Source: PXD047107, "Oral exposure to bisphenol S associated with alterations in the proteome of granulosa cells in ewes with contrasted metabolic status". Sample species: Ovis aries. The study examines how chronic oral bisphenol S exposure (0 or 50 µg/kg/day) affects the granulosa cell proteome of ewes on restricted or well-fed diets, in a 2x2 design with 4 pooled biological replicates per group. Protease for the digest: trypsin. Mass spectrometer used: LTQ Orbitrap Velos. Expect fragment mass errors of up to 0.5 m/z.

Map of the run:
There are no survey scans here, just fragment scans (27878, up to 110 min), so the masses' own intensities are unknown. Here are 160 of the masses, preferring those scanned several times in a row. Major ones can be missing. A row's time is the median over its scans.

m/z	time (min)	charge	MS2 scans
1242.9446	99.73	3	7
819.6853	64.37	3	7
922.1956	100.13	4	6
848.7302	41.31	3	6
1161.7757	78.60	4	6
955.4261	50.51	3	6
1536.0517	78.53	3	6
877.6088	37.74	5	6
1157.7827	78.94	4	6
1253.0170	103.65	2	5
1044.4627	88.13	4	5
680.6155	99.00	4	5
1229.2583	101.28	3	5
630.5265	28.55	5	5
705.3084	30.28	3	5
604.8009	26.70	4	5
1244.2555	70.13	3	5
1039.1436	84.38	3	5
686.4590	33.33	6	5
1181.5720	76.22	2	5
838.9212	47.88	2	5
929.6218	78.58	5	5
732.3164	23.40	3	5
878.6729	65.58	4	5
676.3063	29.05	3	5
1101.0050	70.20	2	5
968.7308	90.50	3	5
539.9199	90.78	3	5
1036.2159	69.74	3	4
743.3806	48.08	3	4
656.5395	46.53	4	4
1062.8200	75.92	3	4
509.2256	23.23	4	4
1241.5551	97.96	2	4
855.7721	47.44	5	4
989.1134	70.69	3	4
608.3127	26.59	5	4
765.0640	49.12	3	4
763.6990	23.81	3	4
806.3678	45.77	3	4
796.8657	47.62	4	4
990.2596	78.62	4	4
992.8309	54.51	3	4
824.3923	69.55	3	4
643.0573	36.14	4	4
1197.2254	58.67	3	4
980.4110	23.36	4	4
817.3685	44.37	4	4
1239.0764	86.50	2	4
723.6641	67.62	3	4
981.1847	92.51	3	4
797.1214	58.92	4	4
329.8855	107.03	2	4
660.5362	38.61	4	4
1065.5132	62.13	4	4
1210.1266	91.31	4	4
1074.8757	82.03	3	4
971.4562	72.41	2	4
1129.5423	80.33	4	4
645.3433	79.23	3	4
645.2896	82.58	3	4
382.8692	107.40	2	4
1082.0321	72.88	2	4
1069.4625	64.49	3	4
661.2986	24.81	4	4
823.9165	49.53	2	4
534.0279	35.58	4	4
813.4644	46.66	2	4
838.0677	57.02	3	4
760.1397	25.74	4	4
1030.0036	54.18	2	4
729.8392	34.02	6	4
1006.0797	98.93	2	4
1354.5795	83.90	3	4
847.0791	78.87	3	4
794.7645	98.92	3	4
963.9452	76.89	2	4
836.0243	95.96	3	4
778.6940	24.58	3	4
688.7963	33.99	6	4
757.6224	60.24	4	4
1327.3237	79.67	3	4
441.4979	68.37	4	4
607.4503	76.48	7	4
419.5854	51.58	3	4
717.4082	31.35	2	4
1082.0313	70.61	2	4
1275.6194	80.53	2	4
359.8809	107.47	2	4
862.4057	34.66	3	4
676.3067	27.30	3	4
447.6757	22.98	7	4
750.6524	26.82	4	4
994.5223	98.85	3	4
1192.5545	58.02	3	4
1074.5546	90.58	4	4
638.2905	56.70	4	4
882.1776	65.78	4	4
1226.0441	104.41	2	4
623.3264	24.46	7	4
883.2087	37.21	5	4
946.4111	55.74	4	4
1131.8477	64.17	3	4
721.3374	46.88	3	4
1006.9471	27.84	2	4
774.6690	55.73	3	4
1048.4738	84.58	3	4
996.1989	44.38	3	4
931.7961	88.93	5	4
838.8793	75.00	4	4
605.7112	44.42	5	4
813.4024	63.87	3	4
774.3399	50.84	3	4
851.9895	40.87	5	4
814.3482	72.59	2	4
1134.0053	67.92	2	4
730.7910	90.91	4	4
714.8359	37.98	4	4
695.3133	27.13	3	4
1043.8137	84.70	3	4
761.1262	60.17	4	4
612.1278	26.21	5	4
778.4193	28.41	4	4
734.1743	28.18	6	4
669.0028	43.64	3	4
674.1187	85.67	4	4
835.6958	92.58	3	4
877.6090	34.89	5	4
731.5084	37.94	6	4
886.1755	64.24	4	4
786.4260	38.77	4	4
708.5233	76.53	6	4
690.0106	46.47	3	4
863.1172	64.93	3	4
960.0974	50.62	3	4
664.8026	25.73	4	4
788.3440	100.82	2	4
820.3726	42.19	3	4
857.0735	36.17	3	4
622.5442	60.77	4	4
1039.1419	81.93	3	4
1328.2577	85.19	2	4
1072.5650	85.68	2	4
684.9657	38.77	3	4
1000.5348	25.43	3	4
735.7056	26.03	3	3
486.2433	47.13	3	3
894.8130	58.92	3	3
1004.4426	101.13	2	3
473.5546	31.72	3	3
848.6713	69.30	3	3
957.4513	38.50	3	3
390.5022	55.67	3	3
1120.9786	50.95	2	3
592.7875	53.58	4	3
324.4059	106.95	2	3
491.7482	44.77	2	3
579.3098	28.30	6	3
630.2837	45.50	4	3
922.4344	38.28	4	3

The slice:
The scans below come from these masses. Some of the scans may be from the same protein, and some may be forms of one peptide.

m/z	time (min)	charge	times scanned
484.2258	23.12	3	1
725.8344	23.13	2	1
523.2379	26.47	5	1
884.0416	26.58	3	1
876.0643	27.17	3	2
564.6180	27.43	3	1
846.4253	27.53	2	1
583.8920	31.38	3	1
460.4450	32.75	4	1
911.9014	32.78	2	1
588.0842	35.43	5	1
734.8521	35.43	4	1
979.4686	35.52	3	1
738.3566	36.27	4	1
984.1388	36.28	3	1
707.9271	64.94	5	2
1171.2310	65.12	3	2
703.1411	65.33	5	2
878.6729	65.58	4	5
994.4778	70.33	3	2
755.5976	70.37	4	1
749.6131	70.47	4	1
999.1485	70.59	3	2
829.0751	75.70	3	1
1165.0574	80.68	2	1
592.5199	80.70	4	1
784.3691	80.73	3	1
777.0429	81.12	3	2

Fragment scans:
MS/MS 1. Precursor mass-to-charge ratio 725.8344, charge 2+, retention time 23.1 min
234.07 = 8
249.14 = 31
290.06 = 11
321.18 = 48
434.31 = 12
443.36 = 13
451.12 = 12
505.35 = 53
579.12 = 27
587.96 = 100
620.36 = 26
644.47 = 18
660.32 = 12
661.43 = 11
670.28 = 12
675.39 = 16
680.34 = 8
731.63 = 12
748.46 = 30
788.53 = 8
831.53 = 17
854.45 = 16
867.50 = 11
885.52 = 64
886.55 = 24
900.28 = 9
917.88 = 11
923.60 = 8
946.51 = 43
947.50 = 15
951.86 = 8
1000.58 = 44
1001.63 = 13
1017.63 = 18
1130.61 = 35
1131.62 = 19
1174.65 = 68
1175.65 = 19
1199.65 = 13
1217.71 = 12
Annotation: y3 (321.18), y4 (434.31), y5 (505.35), y6 (620.36), y7 (748.46), y8 (885.52), y8++ (443.36), y9 (1000.58), y10 (1174.65), y10++ (587.96), b6 (831.53), b7 (946.51), b8 (1017.63), b9 (1130.61), b10 (1217.71), y8-H2O (867.50), b10-H2O (1199.65), a2 (249.14), a5 (675.39), y8 M+1 (886.55), b7 M+1 (947.50), y9 M+1 (1001.63), b9 M+1 (1131.62), y10 M+1 (1175.65)
First choice: YIC[+71.0371]DHQDALSSK
How sure: good

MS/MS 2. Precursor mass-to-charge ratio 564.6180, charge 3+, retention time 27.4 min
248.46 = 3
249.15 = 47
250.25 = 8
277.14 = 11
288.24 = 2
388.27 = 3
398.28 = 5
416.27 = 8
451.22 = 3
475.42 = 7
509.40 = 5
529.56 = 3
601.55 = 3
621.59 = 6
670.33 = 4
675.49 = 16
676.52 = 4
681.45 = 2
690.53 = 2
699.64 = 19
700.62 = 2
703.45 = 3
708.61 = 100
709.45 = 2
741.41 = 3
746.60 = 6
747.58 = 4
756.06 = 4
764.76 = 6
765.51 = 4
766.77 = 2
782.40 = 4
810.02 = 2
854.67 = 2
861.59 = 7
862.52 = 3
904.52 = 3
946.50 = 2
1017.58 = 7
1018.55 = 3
Compared with scan 1, this peptide measures about 241.18 Da heavier. The peaks in common include scan 1's b7 and b8. Shifted by that mass, divided by the ion's charge: scan 1's y4 to 675.49 (y6 here), y5 to 746.60 (y7 here), y6 to 861.59 (y8 here), y10++ to 708.61 (y12++ here).
Annotation: y3 (388.27), y4 (475.42), y6 (675.49), y7 (746.60), y8 (861.59), y11++ (621.59), y12++ (708.61), b2 (277.14), b3 (451.22), b5 (703.45), b6++ (416.27), b7 (946.50), b8 (1017.58), b8++ (509.40), y12-H2O++ (699.64), a2 (249.15), y6 M+1 (676.52), y7 M+1 (747.58), y8 M+1 (862.52), b8 M+1 (1018.55)
First choice: YIC[+71.0371]DHQDALSSKLK
How sure: good

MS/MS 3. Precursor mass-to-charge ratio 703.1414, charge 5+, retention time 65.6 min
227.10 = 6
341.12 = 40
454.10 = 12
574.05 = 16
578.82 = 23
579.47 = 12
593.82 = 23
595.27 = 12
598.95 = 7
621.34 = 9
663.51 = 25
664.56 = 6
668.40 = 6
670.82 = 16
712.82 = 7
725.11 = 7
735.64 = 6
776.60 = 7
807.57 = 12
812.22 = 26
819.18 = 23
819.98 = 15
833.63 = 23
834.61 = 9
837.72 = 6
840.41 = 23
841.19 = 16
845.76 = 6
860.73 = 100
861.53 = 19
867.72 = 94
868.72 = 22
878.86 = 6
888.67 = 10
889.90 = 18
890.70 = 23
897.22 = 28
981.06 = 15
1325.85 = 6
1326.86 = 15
Annotation: no ion series assigned
First choice: unidentified

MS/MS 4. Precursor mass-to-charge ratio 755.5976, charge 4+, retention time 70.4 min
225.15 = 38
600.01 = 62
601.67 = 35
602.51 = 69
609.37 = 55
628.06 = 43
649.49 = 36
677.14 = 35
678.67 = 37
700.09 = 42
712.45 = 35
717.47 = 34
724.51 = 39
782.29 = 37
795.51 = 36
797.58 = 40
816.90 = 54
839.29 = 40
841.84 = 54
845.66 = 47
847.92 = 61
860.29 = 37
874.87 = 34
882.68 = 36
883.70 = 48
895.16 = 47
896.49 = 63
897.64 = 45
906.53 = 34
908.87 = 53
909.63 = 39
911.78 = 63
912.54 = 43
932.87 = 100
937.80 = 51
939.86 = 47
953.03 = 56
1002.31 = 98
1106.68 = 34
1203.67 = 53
Annotation: y5 (609.37), y6 (724.51), y8 (896.49), y10 (1106.68), y11 (1203.67), y11++ (602.51), y15++ (847.92), y23+++ (841.84), b2 (225.15), b7 (797.58), b16++ (908.87), y7 or b14++ (795.51), y25+++ or y17++ (932.87)
First choice: SHC[+57.0215]IAEVDKDAVPENLPPLTADFAEDK with a calcium ion in place of two protons (+37.947 Da) (unlocalised)
How sure: good

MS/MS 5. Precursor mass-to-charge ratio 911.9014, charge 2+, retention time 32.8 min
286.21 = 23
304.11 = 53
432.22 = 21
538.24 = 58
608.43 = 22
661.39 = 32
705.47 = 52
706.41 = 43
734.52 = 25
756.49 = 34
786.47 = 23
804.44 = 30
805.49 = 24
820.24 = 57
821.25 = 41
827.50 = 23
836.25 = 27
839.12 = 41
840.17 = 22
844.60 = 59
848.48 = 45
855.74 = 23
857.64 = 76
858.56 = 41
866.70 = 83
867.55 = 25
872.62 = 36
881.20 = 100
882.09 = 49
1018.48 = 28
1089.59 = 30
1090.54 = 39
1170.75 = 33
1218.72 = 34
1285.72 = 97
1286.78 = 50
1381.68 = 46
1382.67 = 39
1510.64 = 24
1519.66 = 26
Annotation: y4 (538.24), y6 (804.44), y8 (1018.48), y9 (1089.59), y10 (1218.72), y11 (1381.68), y12 (1510.64), y13++ (820.24), y14++ (855.74), b6 (734.52), b10 (1170.75), b11 (1285.72), b14++ (839.12), y6-H2O (786.47), b11 M+1 (1286.78), y11 M+1 (1382.67)
First choice: LAKEYEATLEDC[+57.0215]C[+57.0215]AK, carrying a sodium ion in place of a proton (+21.982 Da) at an undetermined site
How sure: good

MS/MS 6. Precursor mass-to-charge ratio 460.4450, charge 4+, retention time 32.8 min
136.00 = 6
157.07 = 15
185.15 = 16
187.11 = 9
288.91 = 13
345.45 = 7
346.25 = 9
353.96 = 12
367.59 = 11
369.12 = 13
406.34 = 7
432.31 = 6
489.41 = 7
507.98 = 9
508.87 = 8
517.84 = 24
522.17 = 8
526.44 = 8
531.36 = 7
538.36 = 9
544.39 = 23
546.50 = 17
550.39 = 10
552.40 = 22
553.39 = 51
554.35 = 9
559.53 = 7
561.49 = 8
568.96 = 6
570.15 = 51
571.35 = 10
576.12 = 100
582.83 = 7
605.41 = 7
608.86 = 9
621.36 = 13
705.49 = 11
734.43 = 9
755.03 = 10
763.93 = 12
Annotation: y4 (538.36), y5++ (346.25), y8++ (517.84), y9++ (553.39), y12++ (763.93), y13+++ (552.40), y14+++ (576.12), b2 (185.15), b5 (605.41), b6 (734.43), y9-H2O++ (544.39), y12-H2O++ (755.03), y14-H2O+++ (570.15), b3++ or a2 (157.07), Imm-Y (136.00)
First choice: LAKEYEATLEDC[+57.0215]C[+57.0215]AK with a calcium ion in place of two protons (+37.947 Da); the site is not settled
How sure: good

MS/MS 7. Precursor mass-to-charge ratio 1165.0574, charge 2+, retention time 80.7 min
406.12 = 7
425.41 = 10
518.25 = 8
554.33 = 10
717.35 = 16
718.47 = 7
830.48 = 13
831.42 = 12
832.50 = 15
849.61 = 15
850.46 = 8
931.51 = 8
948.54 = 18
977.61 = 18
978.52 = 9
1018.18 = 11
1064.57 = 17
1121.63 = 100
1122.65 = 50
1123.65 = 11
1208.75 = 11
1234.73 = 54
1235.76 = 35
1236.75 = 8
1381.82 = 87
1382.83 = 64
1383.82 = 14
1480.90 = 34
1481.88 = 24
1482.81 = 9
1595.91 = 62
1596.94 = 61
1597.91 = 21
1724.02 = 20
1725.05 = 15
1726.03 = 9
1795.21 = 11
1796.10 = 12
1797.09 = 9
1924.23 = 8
Annotation: y3 (425.41), y4 (554.33), y6 (830.48), y7 (977.61), y8 (1064.57), y9 (1121.63), y10 (1234.73), y11 (1381.82), y12 (1480.90), y13 (1595.91), y14 (1724.02), y15 (1795.21), y16 (1924.23), b3 (406.12), b7 (849.61), b8 (948.54), b10 (1208.75), b4-NH3 (518.25), b7-NH3 (832.50), b8-NH3 (931.51), y5 or b6-NH3 (717.35), b7 M+1 (850.46), y7 M+1 (978.52), y9 M+1 (1122.65), y10 M+1 (1235.76), y11 M+1 (1382.83), y13 M+1 (1596.94), y14 M+1 (1725.05), y15 M+1 (1796.10)
First choice: NYQEAKDVFLGSFLYEYSR
How sure: firm

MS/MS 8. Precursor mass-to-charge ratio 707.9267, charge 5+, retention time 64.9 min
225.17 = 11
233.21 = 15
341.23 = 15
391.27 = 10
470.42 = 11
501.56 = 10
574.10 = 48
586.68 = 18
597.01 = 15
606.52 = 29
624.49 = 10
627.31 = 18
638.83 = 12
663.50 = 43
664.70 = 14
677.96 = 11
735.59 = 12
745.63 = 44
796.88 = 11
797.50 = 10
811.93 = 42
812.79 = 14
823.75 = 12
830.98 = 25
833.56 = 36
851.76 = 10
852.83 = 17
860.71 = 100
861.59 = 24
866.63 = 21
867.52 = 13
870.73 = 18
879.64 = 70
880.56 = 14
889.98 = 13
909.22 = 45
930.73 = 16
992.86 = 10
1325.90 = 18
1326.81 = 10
Annotation: no ion series assigned
First choice: no reliable match

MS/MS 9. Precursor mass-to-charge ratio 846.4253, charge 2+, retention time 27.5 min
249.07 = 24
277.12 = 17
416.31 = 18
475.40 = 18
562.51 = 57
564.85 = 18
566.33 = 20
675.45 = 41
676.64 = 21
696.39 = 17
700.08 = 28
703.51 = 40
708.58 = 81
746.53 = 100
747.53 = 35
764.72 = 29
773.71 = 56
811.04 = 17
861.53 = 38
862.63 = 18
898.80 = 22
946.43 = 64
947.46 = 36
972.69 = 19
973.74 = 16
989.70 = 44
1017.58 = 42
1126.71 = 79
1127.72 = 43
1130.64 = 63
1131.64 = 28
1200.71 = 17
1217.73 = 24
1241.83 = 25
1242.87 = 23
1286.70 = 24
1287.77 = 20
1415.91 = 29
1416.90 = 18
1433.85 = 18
Same neutral mass as scan 2, in a different charge state and at about the same time. The peaks in common include scan 2's b5, b7, b8, y4, y6, y7, y8 and y12++.
Annotation: y4 (475.40), y5 (562.51), y6 (675.45), y7 (746.53), y8 (861.53), y9 (989.70), y10 (1126.71), y11 (1241.83), y12 (1415.91), y12++ (708.58), b2 (277.12), b4 (566.33), b5 (703.51), b7 (946.43), b8 (1017.58), b9 (1130.64), b10 (1217.73), b13++ (773.71), y9-NH3 (972.69), b10-NH3 (1200.71), b11-H2O (1286.70), a2 (249.07), y6 M+1 (676.64), y7 M+1 (747.53), y8 M+1 (862.63), b7 M+1 (947.46), y10 M+1 (1127.72), b9 M+1 (1131.64), y11 M+1 (1242.87), b11-H2O M+1 (1287.77), y12 M+1 (1416.90)
First choice: YIC[+71.0371]DHQDALSSKLK
How sure: good

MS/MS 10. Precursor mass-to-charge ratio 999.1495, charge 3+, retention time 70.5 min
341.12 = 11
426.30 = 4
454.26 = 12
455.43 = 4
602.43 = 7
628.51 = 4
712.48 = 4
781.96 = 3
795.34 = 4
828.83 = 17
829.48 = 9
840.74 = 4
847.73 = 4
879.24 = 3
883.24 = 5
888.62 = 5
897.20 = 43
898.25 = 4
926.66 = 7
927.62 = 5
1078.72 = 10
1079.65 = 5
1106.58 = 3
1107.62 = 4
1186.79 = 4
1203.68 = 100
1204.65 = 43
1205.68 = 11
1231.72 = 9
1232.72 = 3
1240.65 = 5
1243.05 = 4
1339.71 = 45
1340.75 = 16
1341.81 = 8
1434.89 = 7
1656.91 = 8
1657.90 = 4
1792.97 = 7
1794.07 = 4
Annotation: y7 (795.34), y10 (1106.58), y11 (1203.68), y11++ (602.43), y15 (1656.91), y23++ (1243.05), b6 (712.48), b8 (926.66), b11 (1240.65), b12 (1339.71), b15++ (840.74), b16 (1792.97), b16++ (897.20), y15++ or y23+++ (828.83), b8 M+1 (927.62), y11 M+1 (1204.65), b12 M+1 (1340.75), y15 M+1 (1657.90), b16 M+1 (1794.07)
First choice: SHC[+71.0371]IAEVDKDAVPENLPPLTADFAEDK
How sure: speculative

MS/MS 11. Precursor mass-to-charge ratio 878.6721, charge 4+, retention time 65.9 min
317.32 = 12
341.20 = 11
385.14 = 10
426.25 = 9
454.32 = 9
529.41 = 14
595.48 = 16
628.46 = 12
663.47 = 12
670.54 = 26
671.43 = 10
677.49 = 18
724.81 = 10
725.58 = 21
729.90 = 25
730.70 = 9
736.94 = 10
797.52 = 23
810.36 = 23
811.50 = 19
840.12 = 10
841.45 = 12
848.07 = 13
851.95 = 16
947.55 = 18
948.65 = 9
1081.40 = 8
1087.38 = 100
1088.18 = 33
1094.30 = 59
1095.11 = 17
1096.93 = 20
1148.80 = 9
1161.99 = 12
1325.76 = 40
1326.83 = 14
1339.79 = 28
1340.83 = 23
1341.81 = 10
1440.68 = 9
Annotation: y5 (663.47), y7++ (454.32), y19++ (1087.38), b3 (385.14), b7 (797.52), b12 (1339.79), b12++ (670.54), b12 M+1 (1340.83)
First choice: SHC[+57.0215]IAEVDKD[+14.0157]AVPENLPPLTADFAEDKEVC[+57.0215]K
How sure: speculative
Competing matches: SHC[+57.0215]IAEVD[+14.0157]KDAVPENLPPLTADFAEDKEVC[+57.0215]K (speculative); SHC[+57.0215]IAEVDK[+14.0157]DAVPENLPPLTADFAEDKEVC[+57.0215]K (speculative)
Localization is not certain.

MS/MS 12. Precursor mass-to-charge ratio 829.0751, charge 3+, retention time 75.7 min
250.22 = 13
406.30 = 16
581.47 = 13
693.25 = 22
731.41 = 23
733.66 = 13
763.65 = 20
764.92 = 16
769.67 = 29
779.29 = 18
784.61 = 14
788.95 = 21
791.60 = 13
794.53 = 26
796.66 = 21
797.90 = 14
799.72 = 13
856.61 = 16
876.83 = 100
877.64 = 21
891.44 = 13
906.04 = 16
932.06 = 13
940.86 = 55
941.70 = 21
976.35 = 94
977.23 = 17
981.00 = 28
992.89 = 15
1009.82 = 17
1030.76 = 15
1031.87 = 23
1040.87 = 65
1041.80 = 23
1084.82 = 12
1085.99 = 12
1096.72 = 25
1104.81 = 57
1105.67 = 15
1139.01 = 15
Annotation: y4 (581.47), y12++ (769.67), y14++ (876.83), y15++ (940.86), y16++ (976.35), y17++ (1040.87), y18++ (1104.81), b3 (406.30), y5-NH3 (693.25), a2 (250.22)
First choice: NYQEAKDVFLGSFLYEYSRR
How sure: good

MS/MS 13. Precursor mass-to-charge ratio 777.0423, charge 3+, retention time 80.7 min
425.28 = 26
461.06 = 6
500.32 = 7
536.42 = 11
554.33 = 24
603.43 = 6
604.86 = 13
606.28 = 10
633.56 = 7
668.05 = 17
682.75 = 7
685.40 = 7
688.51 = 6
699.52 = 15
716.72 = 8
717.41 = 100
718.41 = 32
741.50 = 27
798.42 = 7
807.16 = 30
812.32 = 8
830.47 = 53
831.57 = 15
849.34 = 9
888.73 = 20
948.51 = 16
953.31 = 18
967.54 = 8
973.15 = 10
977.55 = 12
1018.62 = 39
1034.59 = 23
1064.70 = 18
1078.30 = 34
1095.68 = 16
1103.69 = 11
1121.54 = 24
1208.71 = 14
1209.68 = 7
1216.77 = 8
Same neutral mass as scan 7, at another charge and at about the same time. Recurring here: that scan's b8, b10, y3, y4, y6, y7, y8 and y9.
Annotation: y3 (425.28), y4 (554.33), y5 (717.41), y6 (830.47), y7 (977.55), y8 (1064.70), y9 (1121.54), b5 (606.28), b7 (849.34), b8 (948.51), b9 (1095.68), b10 (1208.71), b10++ (604.86), b11++ (633.56), b14++ (807.16), b15++ (888.73), b16++ (953.31), b17++ (1034.59), b18++ (1078.30), b12-H2O++ (668.05), y5 M+1 (718.41), y6 M+1 (831.57), b10 M+1 (1209.68)
First choice: NYQEAKDVFLGSFLYEYSR
How sure: firm

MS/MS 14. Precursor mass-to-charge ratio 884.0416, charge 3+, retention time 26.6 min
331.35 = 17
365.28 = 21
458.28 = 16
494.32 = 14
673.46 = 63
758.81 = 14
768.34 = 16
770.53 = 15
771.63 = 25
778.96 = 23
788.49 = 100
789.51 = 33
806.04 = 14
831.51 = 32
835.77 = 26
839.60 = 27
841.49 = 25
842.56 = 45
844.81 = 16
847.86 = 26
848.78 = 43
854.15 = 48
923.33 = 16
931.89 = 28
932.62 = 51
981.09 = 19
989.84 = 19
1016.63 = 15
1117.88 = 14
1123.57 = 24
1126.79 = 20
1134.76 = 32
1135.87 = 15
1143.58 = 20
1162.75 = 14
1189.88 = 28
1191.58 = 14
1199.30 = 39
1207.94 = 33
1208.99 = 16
Annotation: y3 (331.35), y6 (673.46), y7 (788.49), y10 (1134.76), y15++ (831.51), y20++ (1207.94), b3 (365.28), b12++ (758.81), b15++ (931.89), b16++ (989.84), b21+++ (835.77), y7-H2O (770.53), y19++ or b9-H2O (1143.58), y7 M+1 (789.51), y10 M+1 (1135.87)
First choice: VHKEC[+57.0215]C[+57.0215]HGDLLEC[+57.0215]ADDRADLAK with a calcium ion in place of two protons (+37.947 Da) (unlocalised)
How sure: tentative

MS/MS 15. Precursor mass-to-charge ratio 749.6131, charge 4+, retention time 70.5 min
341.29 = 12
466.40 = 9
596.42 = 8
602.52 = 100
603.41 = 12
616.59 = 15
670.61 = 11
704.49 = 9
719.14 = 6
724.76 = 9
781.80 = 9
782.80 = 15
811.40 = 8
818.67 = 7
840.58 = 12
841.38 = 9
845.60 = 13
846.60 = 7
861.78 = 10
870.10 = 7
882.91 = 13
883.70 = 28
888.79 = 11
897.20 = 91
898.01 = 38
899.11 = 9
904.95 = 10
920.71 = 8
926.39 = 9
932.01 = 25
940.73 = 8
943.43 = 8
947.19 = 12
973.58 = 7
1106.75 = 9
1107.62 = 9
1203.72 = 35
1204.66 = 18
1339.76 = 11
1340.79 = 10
Annotation: y10 (1106.75), y11 (1203.72), y11++ (602.52), b7 (811.40), b8 (926.39), b12 (1339.76), b12++ (670.61), b13++ (719.14), b15++ (840.58), b16++ (897.20), b23+++ (845.60), y11 M+1 (1204.66), b12 M+1 (1340.79)
First choice: SHC[+71.0371]IAEVDKDAVPENLPPLTADFAEDK
How sure: speculative

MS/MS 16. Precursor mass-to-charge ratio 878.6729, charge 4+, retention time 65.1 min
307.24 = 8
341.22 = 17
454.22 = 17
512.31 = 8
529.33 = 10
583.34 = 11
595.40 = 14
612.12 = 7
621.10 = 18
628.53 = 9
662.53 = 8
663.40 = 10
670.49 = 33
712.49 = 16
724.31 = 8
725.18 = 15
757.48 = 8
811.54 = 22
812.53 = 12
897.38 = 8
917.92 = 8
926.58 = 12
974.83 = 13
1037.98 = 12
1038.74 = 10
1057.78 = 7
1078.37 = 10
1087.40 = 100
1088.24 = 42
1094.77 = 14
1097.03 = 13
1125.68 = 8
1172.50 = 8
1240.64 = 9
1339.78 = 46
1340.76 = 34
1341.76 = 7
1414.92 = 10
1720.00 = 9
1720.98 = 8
Annotation: y2 (307.24), y5 (663.40), y9 (1125.68), y10 (1240.64), y15 (1720.00), y19++ (1087.40), y19+++ (725.18), y21++ (1172.50), y29+++ (1097.03), b4 (512.31), b5 (583.34), b6 (712.49), b7 (811.54), b8 (926.58), b12 (1339.78), b12++ (670.49), b16++ (897.38), y19-H2O++ (1078.37), b11++ or y10++ (621.10), b7 M+1 (812.53), b12 M+1 (1340.76), y15 M+1 (1720.98)
First choice: SHC[+71.0371]IAEVDKDAVPENLPPLTADFAEDKEVC[+57.0215]K
How sure: fair

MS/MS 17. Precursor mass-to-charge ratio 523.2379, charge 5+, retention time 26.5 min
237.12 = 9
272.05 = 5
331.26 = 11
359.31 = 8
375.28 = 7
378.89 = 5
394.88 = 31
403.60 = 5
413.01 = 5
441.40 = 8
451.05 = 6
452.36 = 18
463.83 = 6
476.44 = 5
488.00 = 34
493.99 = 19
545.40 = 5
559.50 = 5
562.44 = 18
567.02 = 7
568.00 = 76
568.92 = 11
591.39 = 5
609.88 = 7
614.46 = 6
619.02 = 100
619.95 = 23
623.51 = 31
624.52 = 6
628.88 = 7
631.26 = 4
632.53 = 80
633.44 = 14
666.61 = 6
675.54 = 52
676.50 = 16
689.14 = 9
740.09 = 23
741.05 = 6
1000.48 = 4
Annotation: y3 (331.26), y7++ (394.88), y8++ (452.36), y9++ (488.00), y10++ (568.00), y11++ (632.53), y12++ (689.14), b2 (237.12), b9++ (562.44), b10++ (619.02), b11++ (675.54), b12++ (740.09), y11-H2O++ (623.51), b12+++ or b4 (493.99)
First choice: VHKEC[+57.0215]C[+57.0215]HGDLLEC[+57.0215]ADDRADLAK
How sure: firm

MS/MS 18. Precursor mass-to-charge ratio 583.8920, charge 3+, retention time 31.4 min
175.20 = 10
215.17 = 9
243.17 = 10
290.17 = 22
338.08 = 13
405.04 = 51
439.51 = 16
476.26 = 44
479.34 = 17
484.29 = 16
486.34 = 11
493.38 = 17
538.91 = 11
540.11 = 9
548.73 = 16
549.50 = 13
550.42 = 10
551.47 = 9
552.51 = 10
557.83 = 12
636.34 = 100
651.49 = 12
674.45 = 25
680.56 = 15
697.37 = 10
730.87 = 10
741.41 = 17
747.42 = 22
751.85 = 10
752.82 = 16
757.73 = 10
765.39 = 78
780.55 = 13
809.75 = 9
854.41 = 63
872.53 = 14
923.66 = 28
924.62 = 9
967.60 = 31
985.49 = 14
Annotation: y1 (175.20), y4 (476.26), y5 (636.34), y6 (765.39), b7 (872.53), b8 (985.49), b8++ (493.38), b9++ (557.83), y6-H2O (747.42), b7-H2O (854.41), b8-H2O++ (484.29), b2 or y2 (290.17), b12++ or y12++ (730.87)
First choice: EC[+57.0215]C[+57.0215]HGDLLEC[+57.0215]ADDR
How sure: firm

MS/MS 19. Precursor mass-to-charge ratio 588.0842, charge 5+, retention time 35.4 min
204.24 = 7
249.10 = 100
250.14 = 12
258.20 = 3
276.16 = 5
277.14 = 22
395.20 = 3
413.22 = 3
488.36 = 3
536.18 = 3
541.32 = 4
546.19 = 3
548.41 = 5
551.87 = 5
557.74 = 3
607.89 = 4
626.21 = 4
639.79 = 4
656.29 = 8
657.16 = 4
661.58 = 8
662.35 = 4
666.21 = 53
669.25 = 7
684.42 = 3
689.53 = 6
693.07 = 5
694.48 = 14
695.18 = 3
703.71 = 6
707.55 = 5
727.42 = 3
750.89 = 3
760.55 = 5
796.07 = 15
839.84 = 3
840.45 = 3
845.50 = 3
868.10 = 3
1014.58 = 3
Annotation: y2 (276.16), y4 (488.36), y20+++ (796.07), b2 (277.14), y2-H2O (258.20), y11-H2O++ (694.48), a2 (249.10)
First choice: YIC[+57.0215]DHQDALSSKLKEC[+57.0215]C[+57.0215]DKPVLEK
How sure: good

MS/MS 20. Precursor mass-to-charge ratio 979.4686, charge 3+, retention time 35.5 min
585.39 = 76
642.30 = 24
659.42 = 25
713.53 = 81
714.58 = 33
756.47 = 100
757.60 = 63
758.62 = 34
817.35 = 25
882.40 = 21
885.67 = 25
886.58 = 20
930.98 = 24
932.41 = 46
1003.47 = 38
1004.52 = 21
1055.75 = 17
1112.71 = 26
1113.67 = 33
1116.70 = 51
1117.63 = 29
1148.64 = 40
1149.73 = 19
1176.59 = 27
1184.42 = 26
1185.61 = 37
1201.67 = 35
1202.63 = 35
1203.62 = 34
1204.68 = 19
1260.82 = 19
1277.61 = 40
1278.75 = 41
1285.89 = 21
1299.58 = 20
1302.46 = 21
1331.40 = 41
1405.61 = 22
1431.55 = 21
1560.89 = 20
Annotation: y5 (585.39), y6 (713.53), y9 (1148.64), y10 (1277.61), y11 (1405.61), b6 (817.35), b7 (932.41), b8 (1003.47), b18++ (1112.71), b19++ (1176.59), b22++ (1331.40), b23+++ (930.98), y6 M+1 (714.58), b8 M+1 (1004.52), y9 M+1 (1149.73)
First choice: YIC[+57.0215]DHQDALSSKLKEC[+57.0215]C[+57.0215]DKPVLEK
How sure: good

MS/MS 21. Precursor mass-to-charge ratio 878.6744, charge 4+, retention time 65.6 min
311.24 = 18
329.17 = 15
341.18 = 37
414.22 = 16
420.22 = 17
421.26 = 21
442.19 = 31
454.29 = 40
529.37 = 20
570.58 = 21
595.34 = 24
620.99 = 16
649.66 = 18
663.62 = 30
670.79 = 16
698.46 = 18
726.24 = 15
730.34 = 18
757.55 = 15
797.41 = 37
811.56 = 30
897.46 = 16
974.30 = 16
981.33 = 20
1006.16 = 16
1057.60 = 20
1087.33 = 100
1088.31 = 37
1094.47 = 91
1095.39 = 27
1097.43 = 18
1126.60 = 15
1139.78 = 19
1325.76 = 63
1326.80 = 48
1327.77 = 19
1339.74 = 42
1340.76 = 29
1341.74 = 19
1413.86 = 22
Annotation: no ion series assigned
First choice: unknown

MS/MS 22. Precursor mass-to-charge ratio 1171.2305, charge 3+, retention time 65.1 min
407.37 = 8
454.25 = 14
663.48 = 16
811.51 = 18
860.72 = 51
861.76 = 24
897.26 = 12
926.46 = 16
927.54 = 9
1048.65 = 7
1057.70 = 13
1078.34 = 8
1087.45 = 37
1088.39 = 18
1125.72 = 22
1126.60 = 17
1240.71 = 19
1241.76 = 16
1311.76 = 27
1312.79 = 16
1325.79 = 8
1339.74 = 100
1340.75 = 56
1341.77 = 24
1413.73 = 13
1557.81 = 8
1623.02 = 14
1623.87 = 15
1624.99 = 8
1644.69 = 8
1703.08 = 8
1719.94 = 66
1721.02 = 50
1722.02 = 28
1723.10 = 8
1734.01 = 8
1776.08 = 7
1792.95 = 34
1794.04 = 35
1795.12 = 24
Annotation: y5 (663.48), y7++ (454.25), y9 (1125.72), y14 (1623.02), y15 (1719.94), y15++ (860.72), y19++ (1087.45), y29++ (1644.69), b7 (811.51), b8 (926.46), b12 (1339.74), b16 (1792.95), b16++ (897.26), y19-H2O++ (1078.34), b16-NH3 (1776.08), y10 or b11 (1240.71), y11 or a12 (1311.76), b8 M+1 (927.54), y9 M+1 (1126.60), b12 M+1 (1340.75), y14 M+1 (1623.87), y15 M+1 (1721.02), b16 M+1 (1794.04)
First choice: SHC[+71.0371]IAEVDKDAVPENLPPLTADFAEDKEVC[+57.0215]K
How sure: speculative

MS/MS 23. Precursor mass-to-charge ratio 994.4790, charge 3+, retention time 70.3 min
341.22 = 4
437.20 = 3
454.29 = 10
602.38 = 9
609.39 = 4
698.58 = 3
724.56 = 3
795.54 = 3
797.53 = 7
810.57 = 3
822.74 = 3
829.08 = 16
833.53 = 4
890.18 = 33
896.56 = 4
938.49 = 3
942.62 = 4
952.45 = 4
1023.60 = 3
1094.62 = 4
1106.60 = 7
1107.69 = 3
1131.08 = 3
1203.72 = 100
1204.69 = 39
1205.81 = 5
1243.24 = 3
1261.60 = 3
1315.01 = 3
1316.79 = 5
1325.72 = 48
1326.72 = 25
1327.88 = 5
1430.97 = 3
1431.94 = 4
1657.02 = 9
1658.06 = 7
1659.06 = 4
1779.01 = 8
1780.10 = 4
Against scan 4, this peptide measures about 37.95 Da lighter. Recurring here: scan 4's b7, y5, y6, y8, y10, y11 and y11++. Moved by the same mass, divided by the ion's charge: that scan's b16++ to 890.18.
Annotation: y5 (609.39), y6 (724.56), y7 (795.54), y8 (896.56), y10 (1106.60), y11 (1203.72), y11++ (602.38), y12 (1316.79), y13 (1430.97), y15 (1657.02), b6 (698.58), b7 (797.53), b12 (1325.72), b15++ (833.53), b16 (1779.01), b16++ (890.18), b17++ (938.49), b9-NH3 (1023.60), y15++ or y23+++ (829.08), y10 M+1 (1107.69), y11 M+1 (1204.69), b12 M+1 (1326.72), y15 M+1 (1658.06), b16 M+1 (1780.10)
First choice: SHC[+57.0215]IAEVDKDAVPENLPPLTADFAEDK
How sure: good

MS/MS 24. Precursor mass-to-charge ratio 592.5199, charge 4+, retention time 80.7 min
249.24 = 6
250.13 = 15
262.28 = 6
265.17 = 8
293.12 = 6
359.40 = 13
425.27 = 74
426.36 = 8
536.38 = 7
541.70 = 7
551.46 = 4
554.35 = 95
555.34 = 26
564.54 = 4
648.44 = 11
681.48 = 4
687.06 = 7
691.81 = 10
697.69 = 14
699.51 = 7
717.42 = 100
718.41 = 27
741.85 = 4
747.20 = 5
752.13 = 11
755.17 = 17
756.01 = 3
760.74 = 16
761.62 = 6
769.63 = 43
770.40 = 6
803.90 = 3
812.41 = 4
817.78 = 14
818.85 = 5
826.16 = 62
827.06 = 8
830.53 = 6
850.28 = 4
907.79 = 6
Against scan 13, this peptide measures about 37.95 Da heavier. Recurring here: scan 13's y3, y4, y5 and y6. Shifted by that mass, divided by the ion's charge: scan 13's b14++ to 826.16.
Annotation: y2 (262.28), y3 (425.27), y4 (554.35), y5 (717.42), y5++ (359.40), y6 (830.53), y13++ (817.78), y17+++ (697.69), y18+++ (752.13), b13++ (769.63), b14++ (826.16), y4-H2O (536.38), y5-H2O (699.51), y6-H2O (812.41), a2 (250.13), b13-H2O++ or b13-NH3++ (760.74), y3 M+1 (426.36), y4 M+1 (555.34), y5 M+1 (718.41)
First choice: NYQEAKDVFLGSFLYEYSR with a calcium ion in place of two protons (+37.947 Da); the site is not settled
How sure: good

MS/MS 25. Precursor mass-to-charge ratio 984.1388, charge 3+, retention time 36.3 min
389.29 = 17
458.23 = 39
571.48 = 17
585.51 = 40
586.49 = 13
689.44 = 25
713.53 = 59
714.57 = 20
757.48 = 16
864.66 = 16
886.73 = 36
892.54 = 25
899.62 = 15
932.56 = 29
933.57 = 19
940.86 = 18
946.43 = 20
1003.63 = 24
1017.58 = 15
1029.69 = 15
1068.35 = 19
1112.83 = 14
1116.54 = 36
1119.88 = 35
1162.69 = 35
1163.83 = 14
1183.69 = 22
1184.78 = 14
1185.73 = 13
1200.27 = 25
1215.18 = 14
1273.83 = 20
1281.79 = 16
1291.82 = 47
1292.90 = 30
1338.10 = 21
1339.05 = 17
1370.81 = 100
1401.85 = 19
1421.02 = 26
Annotation: no ion series assigned
First choice: unidentified

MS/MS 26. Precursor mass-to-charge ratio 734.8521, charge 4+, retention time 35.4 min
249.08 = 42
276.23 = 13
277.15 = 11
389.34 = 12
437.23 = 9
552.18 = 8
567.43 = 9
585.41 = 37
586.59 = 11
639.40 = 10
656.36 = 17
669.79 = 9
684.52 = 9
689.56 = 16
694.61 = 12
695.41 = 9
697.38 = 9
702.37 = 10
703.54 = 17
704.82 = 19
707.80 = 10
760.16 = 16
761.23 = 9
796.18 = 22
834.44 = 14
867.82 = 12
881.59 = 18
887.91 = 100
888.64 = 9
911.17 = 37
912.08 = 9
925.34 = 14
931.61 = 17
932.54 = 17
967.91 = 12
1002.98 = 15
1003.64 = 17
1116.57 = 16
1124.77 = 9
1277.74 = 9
Annotation: y2 (276.23), y3 (389.34), y5 (585.41), y10 (1277.74), y11++ (703.54), y12++ (760.16), y14++ (867.82), y15++ (911.17), y16++ (967.91), y17++ (1002.98), y18+++ (707.80), y19++ (1124.77), y20+++ (796.18), y21+++ (834.44), b3 (437.23), b4 (552.18), b9 (1116.57), y5-H2O (567.43), a2 (249.08), b22+++ or y22+++ (887.91), y5 M+1 (586.59)
First choice: YIC[+57.0215]DHQDALSSKLKEC[+57.0215]C[+57.0215]DKPVLEK
How sure: firm

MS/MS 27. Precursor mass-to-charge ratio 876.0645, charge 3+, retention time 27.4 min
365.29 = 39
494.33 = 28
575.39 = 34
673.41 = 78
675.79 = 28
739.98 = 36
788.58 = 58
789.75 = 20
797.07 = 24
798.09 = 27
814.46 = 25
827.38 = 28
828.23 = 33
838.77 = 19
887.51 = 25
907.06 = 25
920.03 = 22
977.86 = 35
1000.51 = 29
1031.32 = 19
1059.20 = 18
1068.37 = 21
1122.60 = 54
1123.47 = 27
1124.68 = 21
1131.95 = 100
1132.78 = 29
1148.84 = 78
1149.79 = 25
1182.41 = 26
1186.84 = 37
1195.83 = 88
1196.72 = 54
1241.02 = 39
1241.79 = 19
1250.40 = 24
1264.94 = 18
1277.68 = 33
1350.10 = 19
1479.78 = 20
Annotation: y6 (673.41), y7 (788.58), y11 (1277.68), y15++ (838.77), y16++ (907.06), y19++ (1131.95), y20++ (1195.83), b3 (365.29), b4 (494.33), b6 (814.46), b11++ (675.79), b12++ (739.98), b15++ (920.03), b16++ (977.86), b19++ (1148.84), b21++ (1241.02), y19-H2O++ (1122.60), y7 M+1 (789.75)
First choice: VHKEC[+57.0215]C[+57.0215]HGDLLEC[+71.0371]ADDRADLAK
How sure: fair

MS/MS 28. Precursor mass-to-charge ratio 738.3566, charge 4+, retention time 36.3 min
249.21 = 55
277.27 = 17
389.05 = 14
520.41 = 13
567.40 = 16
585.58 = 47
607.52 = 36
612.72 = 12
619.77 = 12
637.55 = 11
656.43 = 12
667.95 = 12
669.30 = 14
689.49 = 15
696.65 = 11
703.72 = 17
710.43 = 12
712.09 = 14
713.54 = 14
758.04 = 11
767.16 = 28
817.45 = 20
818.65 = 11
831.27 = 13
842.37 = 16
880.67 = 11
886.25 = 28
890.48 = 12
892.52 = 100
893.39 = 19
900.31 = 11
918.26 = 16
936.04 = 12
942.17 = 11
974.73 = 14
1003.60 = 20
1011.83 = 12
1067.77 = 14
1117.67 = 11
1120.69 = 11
Annotation: no ion series assigned
First choice: no peptide assigned

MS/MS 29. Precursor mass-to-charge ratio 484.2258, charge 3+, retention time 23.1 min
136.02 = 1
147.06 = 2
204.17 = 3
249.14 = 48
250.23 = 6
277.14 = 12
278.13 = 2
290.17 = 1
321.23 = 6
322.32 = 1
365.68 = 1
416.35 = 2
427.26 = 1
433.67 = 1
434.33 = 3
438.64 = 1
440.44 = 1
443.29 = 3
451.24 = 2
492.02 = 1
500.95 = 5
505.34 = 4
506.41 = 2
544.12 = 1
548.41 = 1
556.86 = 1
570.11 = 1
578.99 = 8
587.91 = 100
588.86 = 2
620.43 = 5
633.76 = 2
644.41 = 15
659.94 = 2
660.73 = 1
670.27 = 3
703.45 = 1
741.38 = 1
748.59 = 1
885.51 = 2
Same neutral mass as scan 1, in a different charge state and at about the same time. Shared peaks include scan 1's y3, y4, y5, y6, y8, y8++ and y10++.
Annotation: y1 (147.06), y3 (321.23), y4 (434.33), y5 (505.34), y6 (620.43), y8 (885.51), y8++ (443.29), y10++ (587.91), b2 (277.14), y10-H2O++ (578.99), a2 (249.14), y5 M+1 (506.41)
First choice: YIC[+71.0371]DHQDALSSK
How sure: good

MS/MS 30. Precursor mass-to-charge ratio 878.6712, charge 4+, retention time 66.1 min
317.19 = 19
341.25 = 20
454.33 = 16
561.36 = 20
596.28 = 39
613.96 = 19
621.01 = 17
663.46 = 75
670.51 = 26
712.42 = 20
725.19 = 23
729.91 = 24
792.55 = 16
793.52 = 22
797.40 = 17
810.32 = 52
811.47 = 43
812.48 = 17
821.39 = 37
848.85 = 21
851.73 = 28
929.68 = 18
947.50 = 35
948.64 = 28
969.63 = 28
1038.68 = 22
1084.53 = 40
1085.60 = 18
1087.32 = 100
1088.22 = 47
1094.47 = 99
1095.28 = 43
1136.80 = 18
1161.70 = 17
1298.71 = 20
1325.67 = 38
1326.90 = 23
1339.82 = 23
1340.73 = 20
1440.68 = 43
Annotation: y5 (663.46), y7++ (454.33), y18++ (1038.68), y19++ (1087.32), y19+++ (725.19), b7 (797.40), b12 (1339.82), b12++ (670.51), b11++ or y10++ (621.01), y20++ or b21++ (1136.80), b12 M+1 (1340.73)
First choice: SHC[+57.0215]IAEVDKD[+14.0157]AVPENLPPLTADFAEDKEVC[+57.0215]K
How sure: speculative
Competing matches: SHC[+57.0215]IAEVD[+14.0157]KDAVPENLPPLTADFAEDKEVC[+57.0215]K (speculative); SHC[+57.0215]IAEVDK[+14.0157]DAVPENLPPLTADFAEDKEVC[+57.0215]K (speculative); SHC[+57.0215]IAEVDKDAVPE[+14.0157]NLPPLTADFAEDKEVC[+57.0215]K (speculative)
Localization is not certain.

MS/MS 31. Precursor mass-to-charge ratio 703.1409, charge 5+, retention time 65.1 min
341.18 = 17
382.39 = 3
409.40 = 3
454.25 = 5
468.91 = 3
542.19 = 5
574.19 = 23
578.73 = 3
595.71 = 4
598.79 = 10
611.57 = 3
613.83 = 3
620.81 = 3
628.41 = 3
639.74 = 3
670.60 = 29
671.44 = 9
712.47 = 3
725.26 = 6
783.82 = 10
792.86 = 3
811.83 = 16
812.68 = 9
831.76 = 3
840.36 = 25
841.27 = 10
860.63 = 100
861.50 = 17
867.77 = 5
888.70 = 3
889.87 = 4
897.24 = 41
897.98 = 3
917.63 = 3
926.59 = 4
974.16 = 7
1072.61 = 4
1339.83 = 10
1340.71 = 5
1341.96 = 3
Annotation: y15++ (860.63), y15+++ (574.19), y17++ (974.16), y19+++ (725.26), b6 (712.47), b8 (926.59), b12 (1339.83), b12++ (670.60), b14++ (783.82), b15++ (840.36), b16++ (897.24), b15-H2O++ (831.76), b12 M+1 (1340.71)
First choice: SHC[+71.0371]IAEVDKDAVPENLPPLTADFAEDKEVC[+57.0215]K
How sure: speculative

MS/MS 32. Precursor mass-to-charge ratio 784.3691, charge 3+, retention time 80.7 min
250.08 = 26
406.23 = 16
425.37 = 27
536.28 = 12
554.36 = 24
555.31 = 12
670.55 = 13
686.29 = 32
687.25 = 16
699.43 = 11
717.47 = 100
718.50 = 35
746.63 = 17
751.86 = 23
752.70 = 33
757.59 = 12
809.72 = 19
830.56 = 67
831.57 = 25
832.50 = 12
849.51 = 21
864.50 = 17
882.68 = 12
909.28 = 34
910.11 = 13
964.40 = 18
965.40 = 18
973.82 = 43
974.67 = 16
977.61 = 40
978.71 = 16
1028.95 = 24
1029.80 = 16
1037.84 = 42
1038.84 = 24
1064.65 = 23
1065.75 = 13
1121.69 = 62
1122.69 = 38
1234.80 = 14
Annotation: no ion series assigned
First choice: unidentified

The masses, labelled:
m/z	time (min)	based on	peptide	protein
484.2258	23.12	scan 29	YIC[+71.0371]DHQDALSSK	ALB
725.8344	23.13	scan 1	YIC[+71.0371]DHQDALSSK	ALB
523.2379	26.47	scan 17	VHKEC[+57.0215]C[+57.0215]HGDLLEC[+57.0215]ADDRADLAK	ALB
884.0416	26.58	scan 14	VHKEC[+57.0215]C[+57.0215]HGDLLEC[+57.0215]ADDRADLAK plus a calcium ion in place of two protons (+37.947 Da), site not determined (only a guess)	ALB, if the peptide is right
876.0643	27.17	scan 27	VHKEC[+57.0215]C[+57.0215]HGDLLEC[+71.0371]ADDRADLAK (uncertain)	ALB, if the peptide is right
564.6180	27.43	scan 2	YIC[+71.0371]DHQDALSSKLK	ALB
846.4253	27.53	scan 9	YIC[+71.0371]DHQDALSSKLK	ALB
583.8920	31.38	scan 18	EC[+57.0215]C[+57.0215]HGDLLEC[+57.0215]ADDR	ALB
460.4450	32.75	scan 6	LAKEYEATLEDC[+57.0215]C[+57.0215]AK, carrying a calcium ion in place of two protons (+37.947 Da) at an undetermined site	ALB
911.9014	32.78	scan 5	LAKEYEATLEDC[+57.0215]C[+57.0215]AK with a sodium ion in place of a proton (+21.982 Da); the site is not settled	ALB
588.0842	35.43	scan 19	YIC[+57.0215]DHQDALSSKLKEC[+57.0215]C[+57.0215]DKPVLEK	ALB
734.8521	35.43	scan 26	YIC[+57.0215]DHQDALSSKLKEC[+57.0215]C[+57.0215]DKPVLEK	ALB
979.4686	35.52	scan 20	YIC[+57.0215]DHQDALSSKLKEC[+57.0215]C[+57.0215]DKPVLEK	ALB
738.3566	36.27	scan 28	unlabelled	-
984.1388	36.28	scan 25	unlabelled	-
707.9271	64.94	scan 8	unlabelled	-
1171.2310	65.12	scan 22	SHC[+71.0371]IAEVDKDAVPENLPPLTADFAEDKEVC[+57.0215]K (only a guess)	ALB, if the peptide is right
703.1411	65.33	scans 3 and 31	SHC[+71.0371]IAEVDKDAVPENLPPLTADFAEDKEVC[+57.0215]K (only a guess)	ALB, if the peptide is right
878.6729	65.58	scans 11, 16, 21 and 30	SHC[+71.0371]IAEVDKDAVPENLPPLTADFAEDKEVC[+57.0215]K (uncertain)	ALB, if the peptide is right
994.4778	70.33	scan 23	SHC[+57.0215]IAEVDKDAVPENLPPLTADFAEDK	ALB
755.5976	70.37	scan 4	SHC[+57.0215]IAEVDKDAVPENLPPLTADFAEDK and a calcium ion in place of two protons (+37.947 Da), position not fixed by the fragments	ALB
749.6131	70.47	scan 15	SHC[+71.0371]IAEVDKDAVPENLPPLTADFAEDK (only a guess)	ALB, if the peptide is right
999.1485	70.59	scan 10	SHC[+71.0371]IAEVDKDAVPENLPPLTADFAEDK (only a guess)	ALB, if the peptide is right
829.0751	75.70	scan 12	NYQEAKDVFLGSFLYEYSRR	ALB
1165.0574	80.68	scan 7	NYQEAKDVFLGSFLYEYSR	ALB
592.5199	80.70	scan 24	NYQEAKDVFLGSFLYEYSR + a calcium ion in place of two protons (+37.947 Da) (site open)	ALB
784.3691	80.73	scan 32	unlabelled	-
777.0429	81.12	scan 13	NYQEAKDVFLGSFLYEYSR	ALB

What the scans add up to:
- Scans 1, 2, 4, 5, 6, 7, 9, 12, 13, 17, 18, 19, 20, 23, 24, 26 and 29: 9 peptides of Albumin (ALB, P14639). These scans cover residues 264-336, 341-360 and 372-386 of its 607 residues. Scans 10, 11, 14, 15, 16, 22, 27, 30 and 31 may belong here too.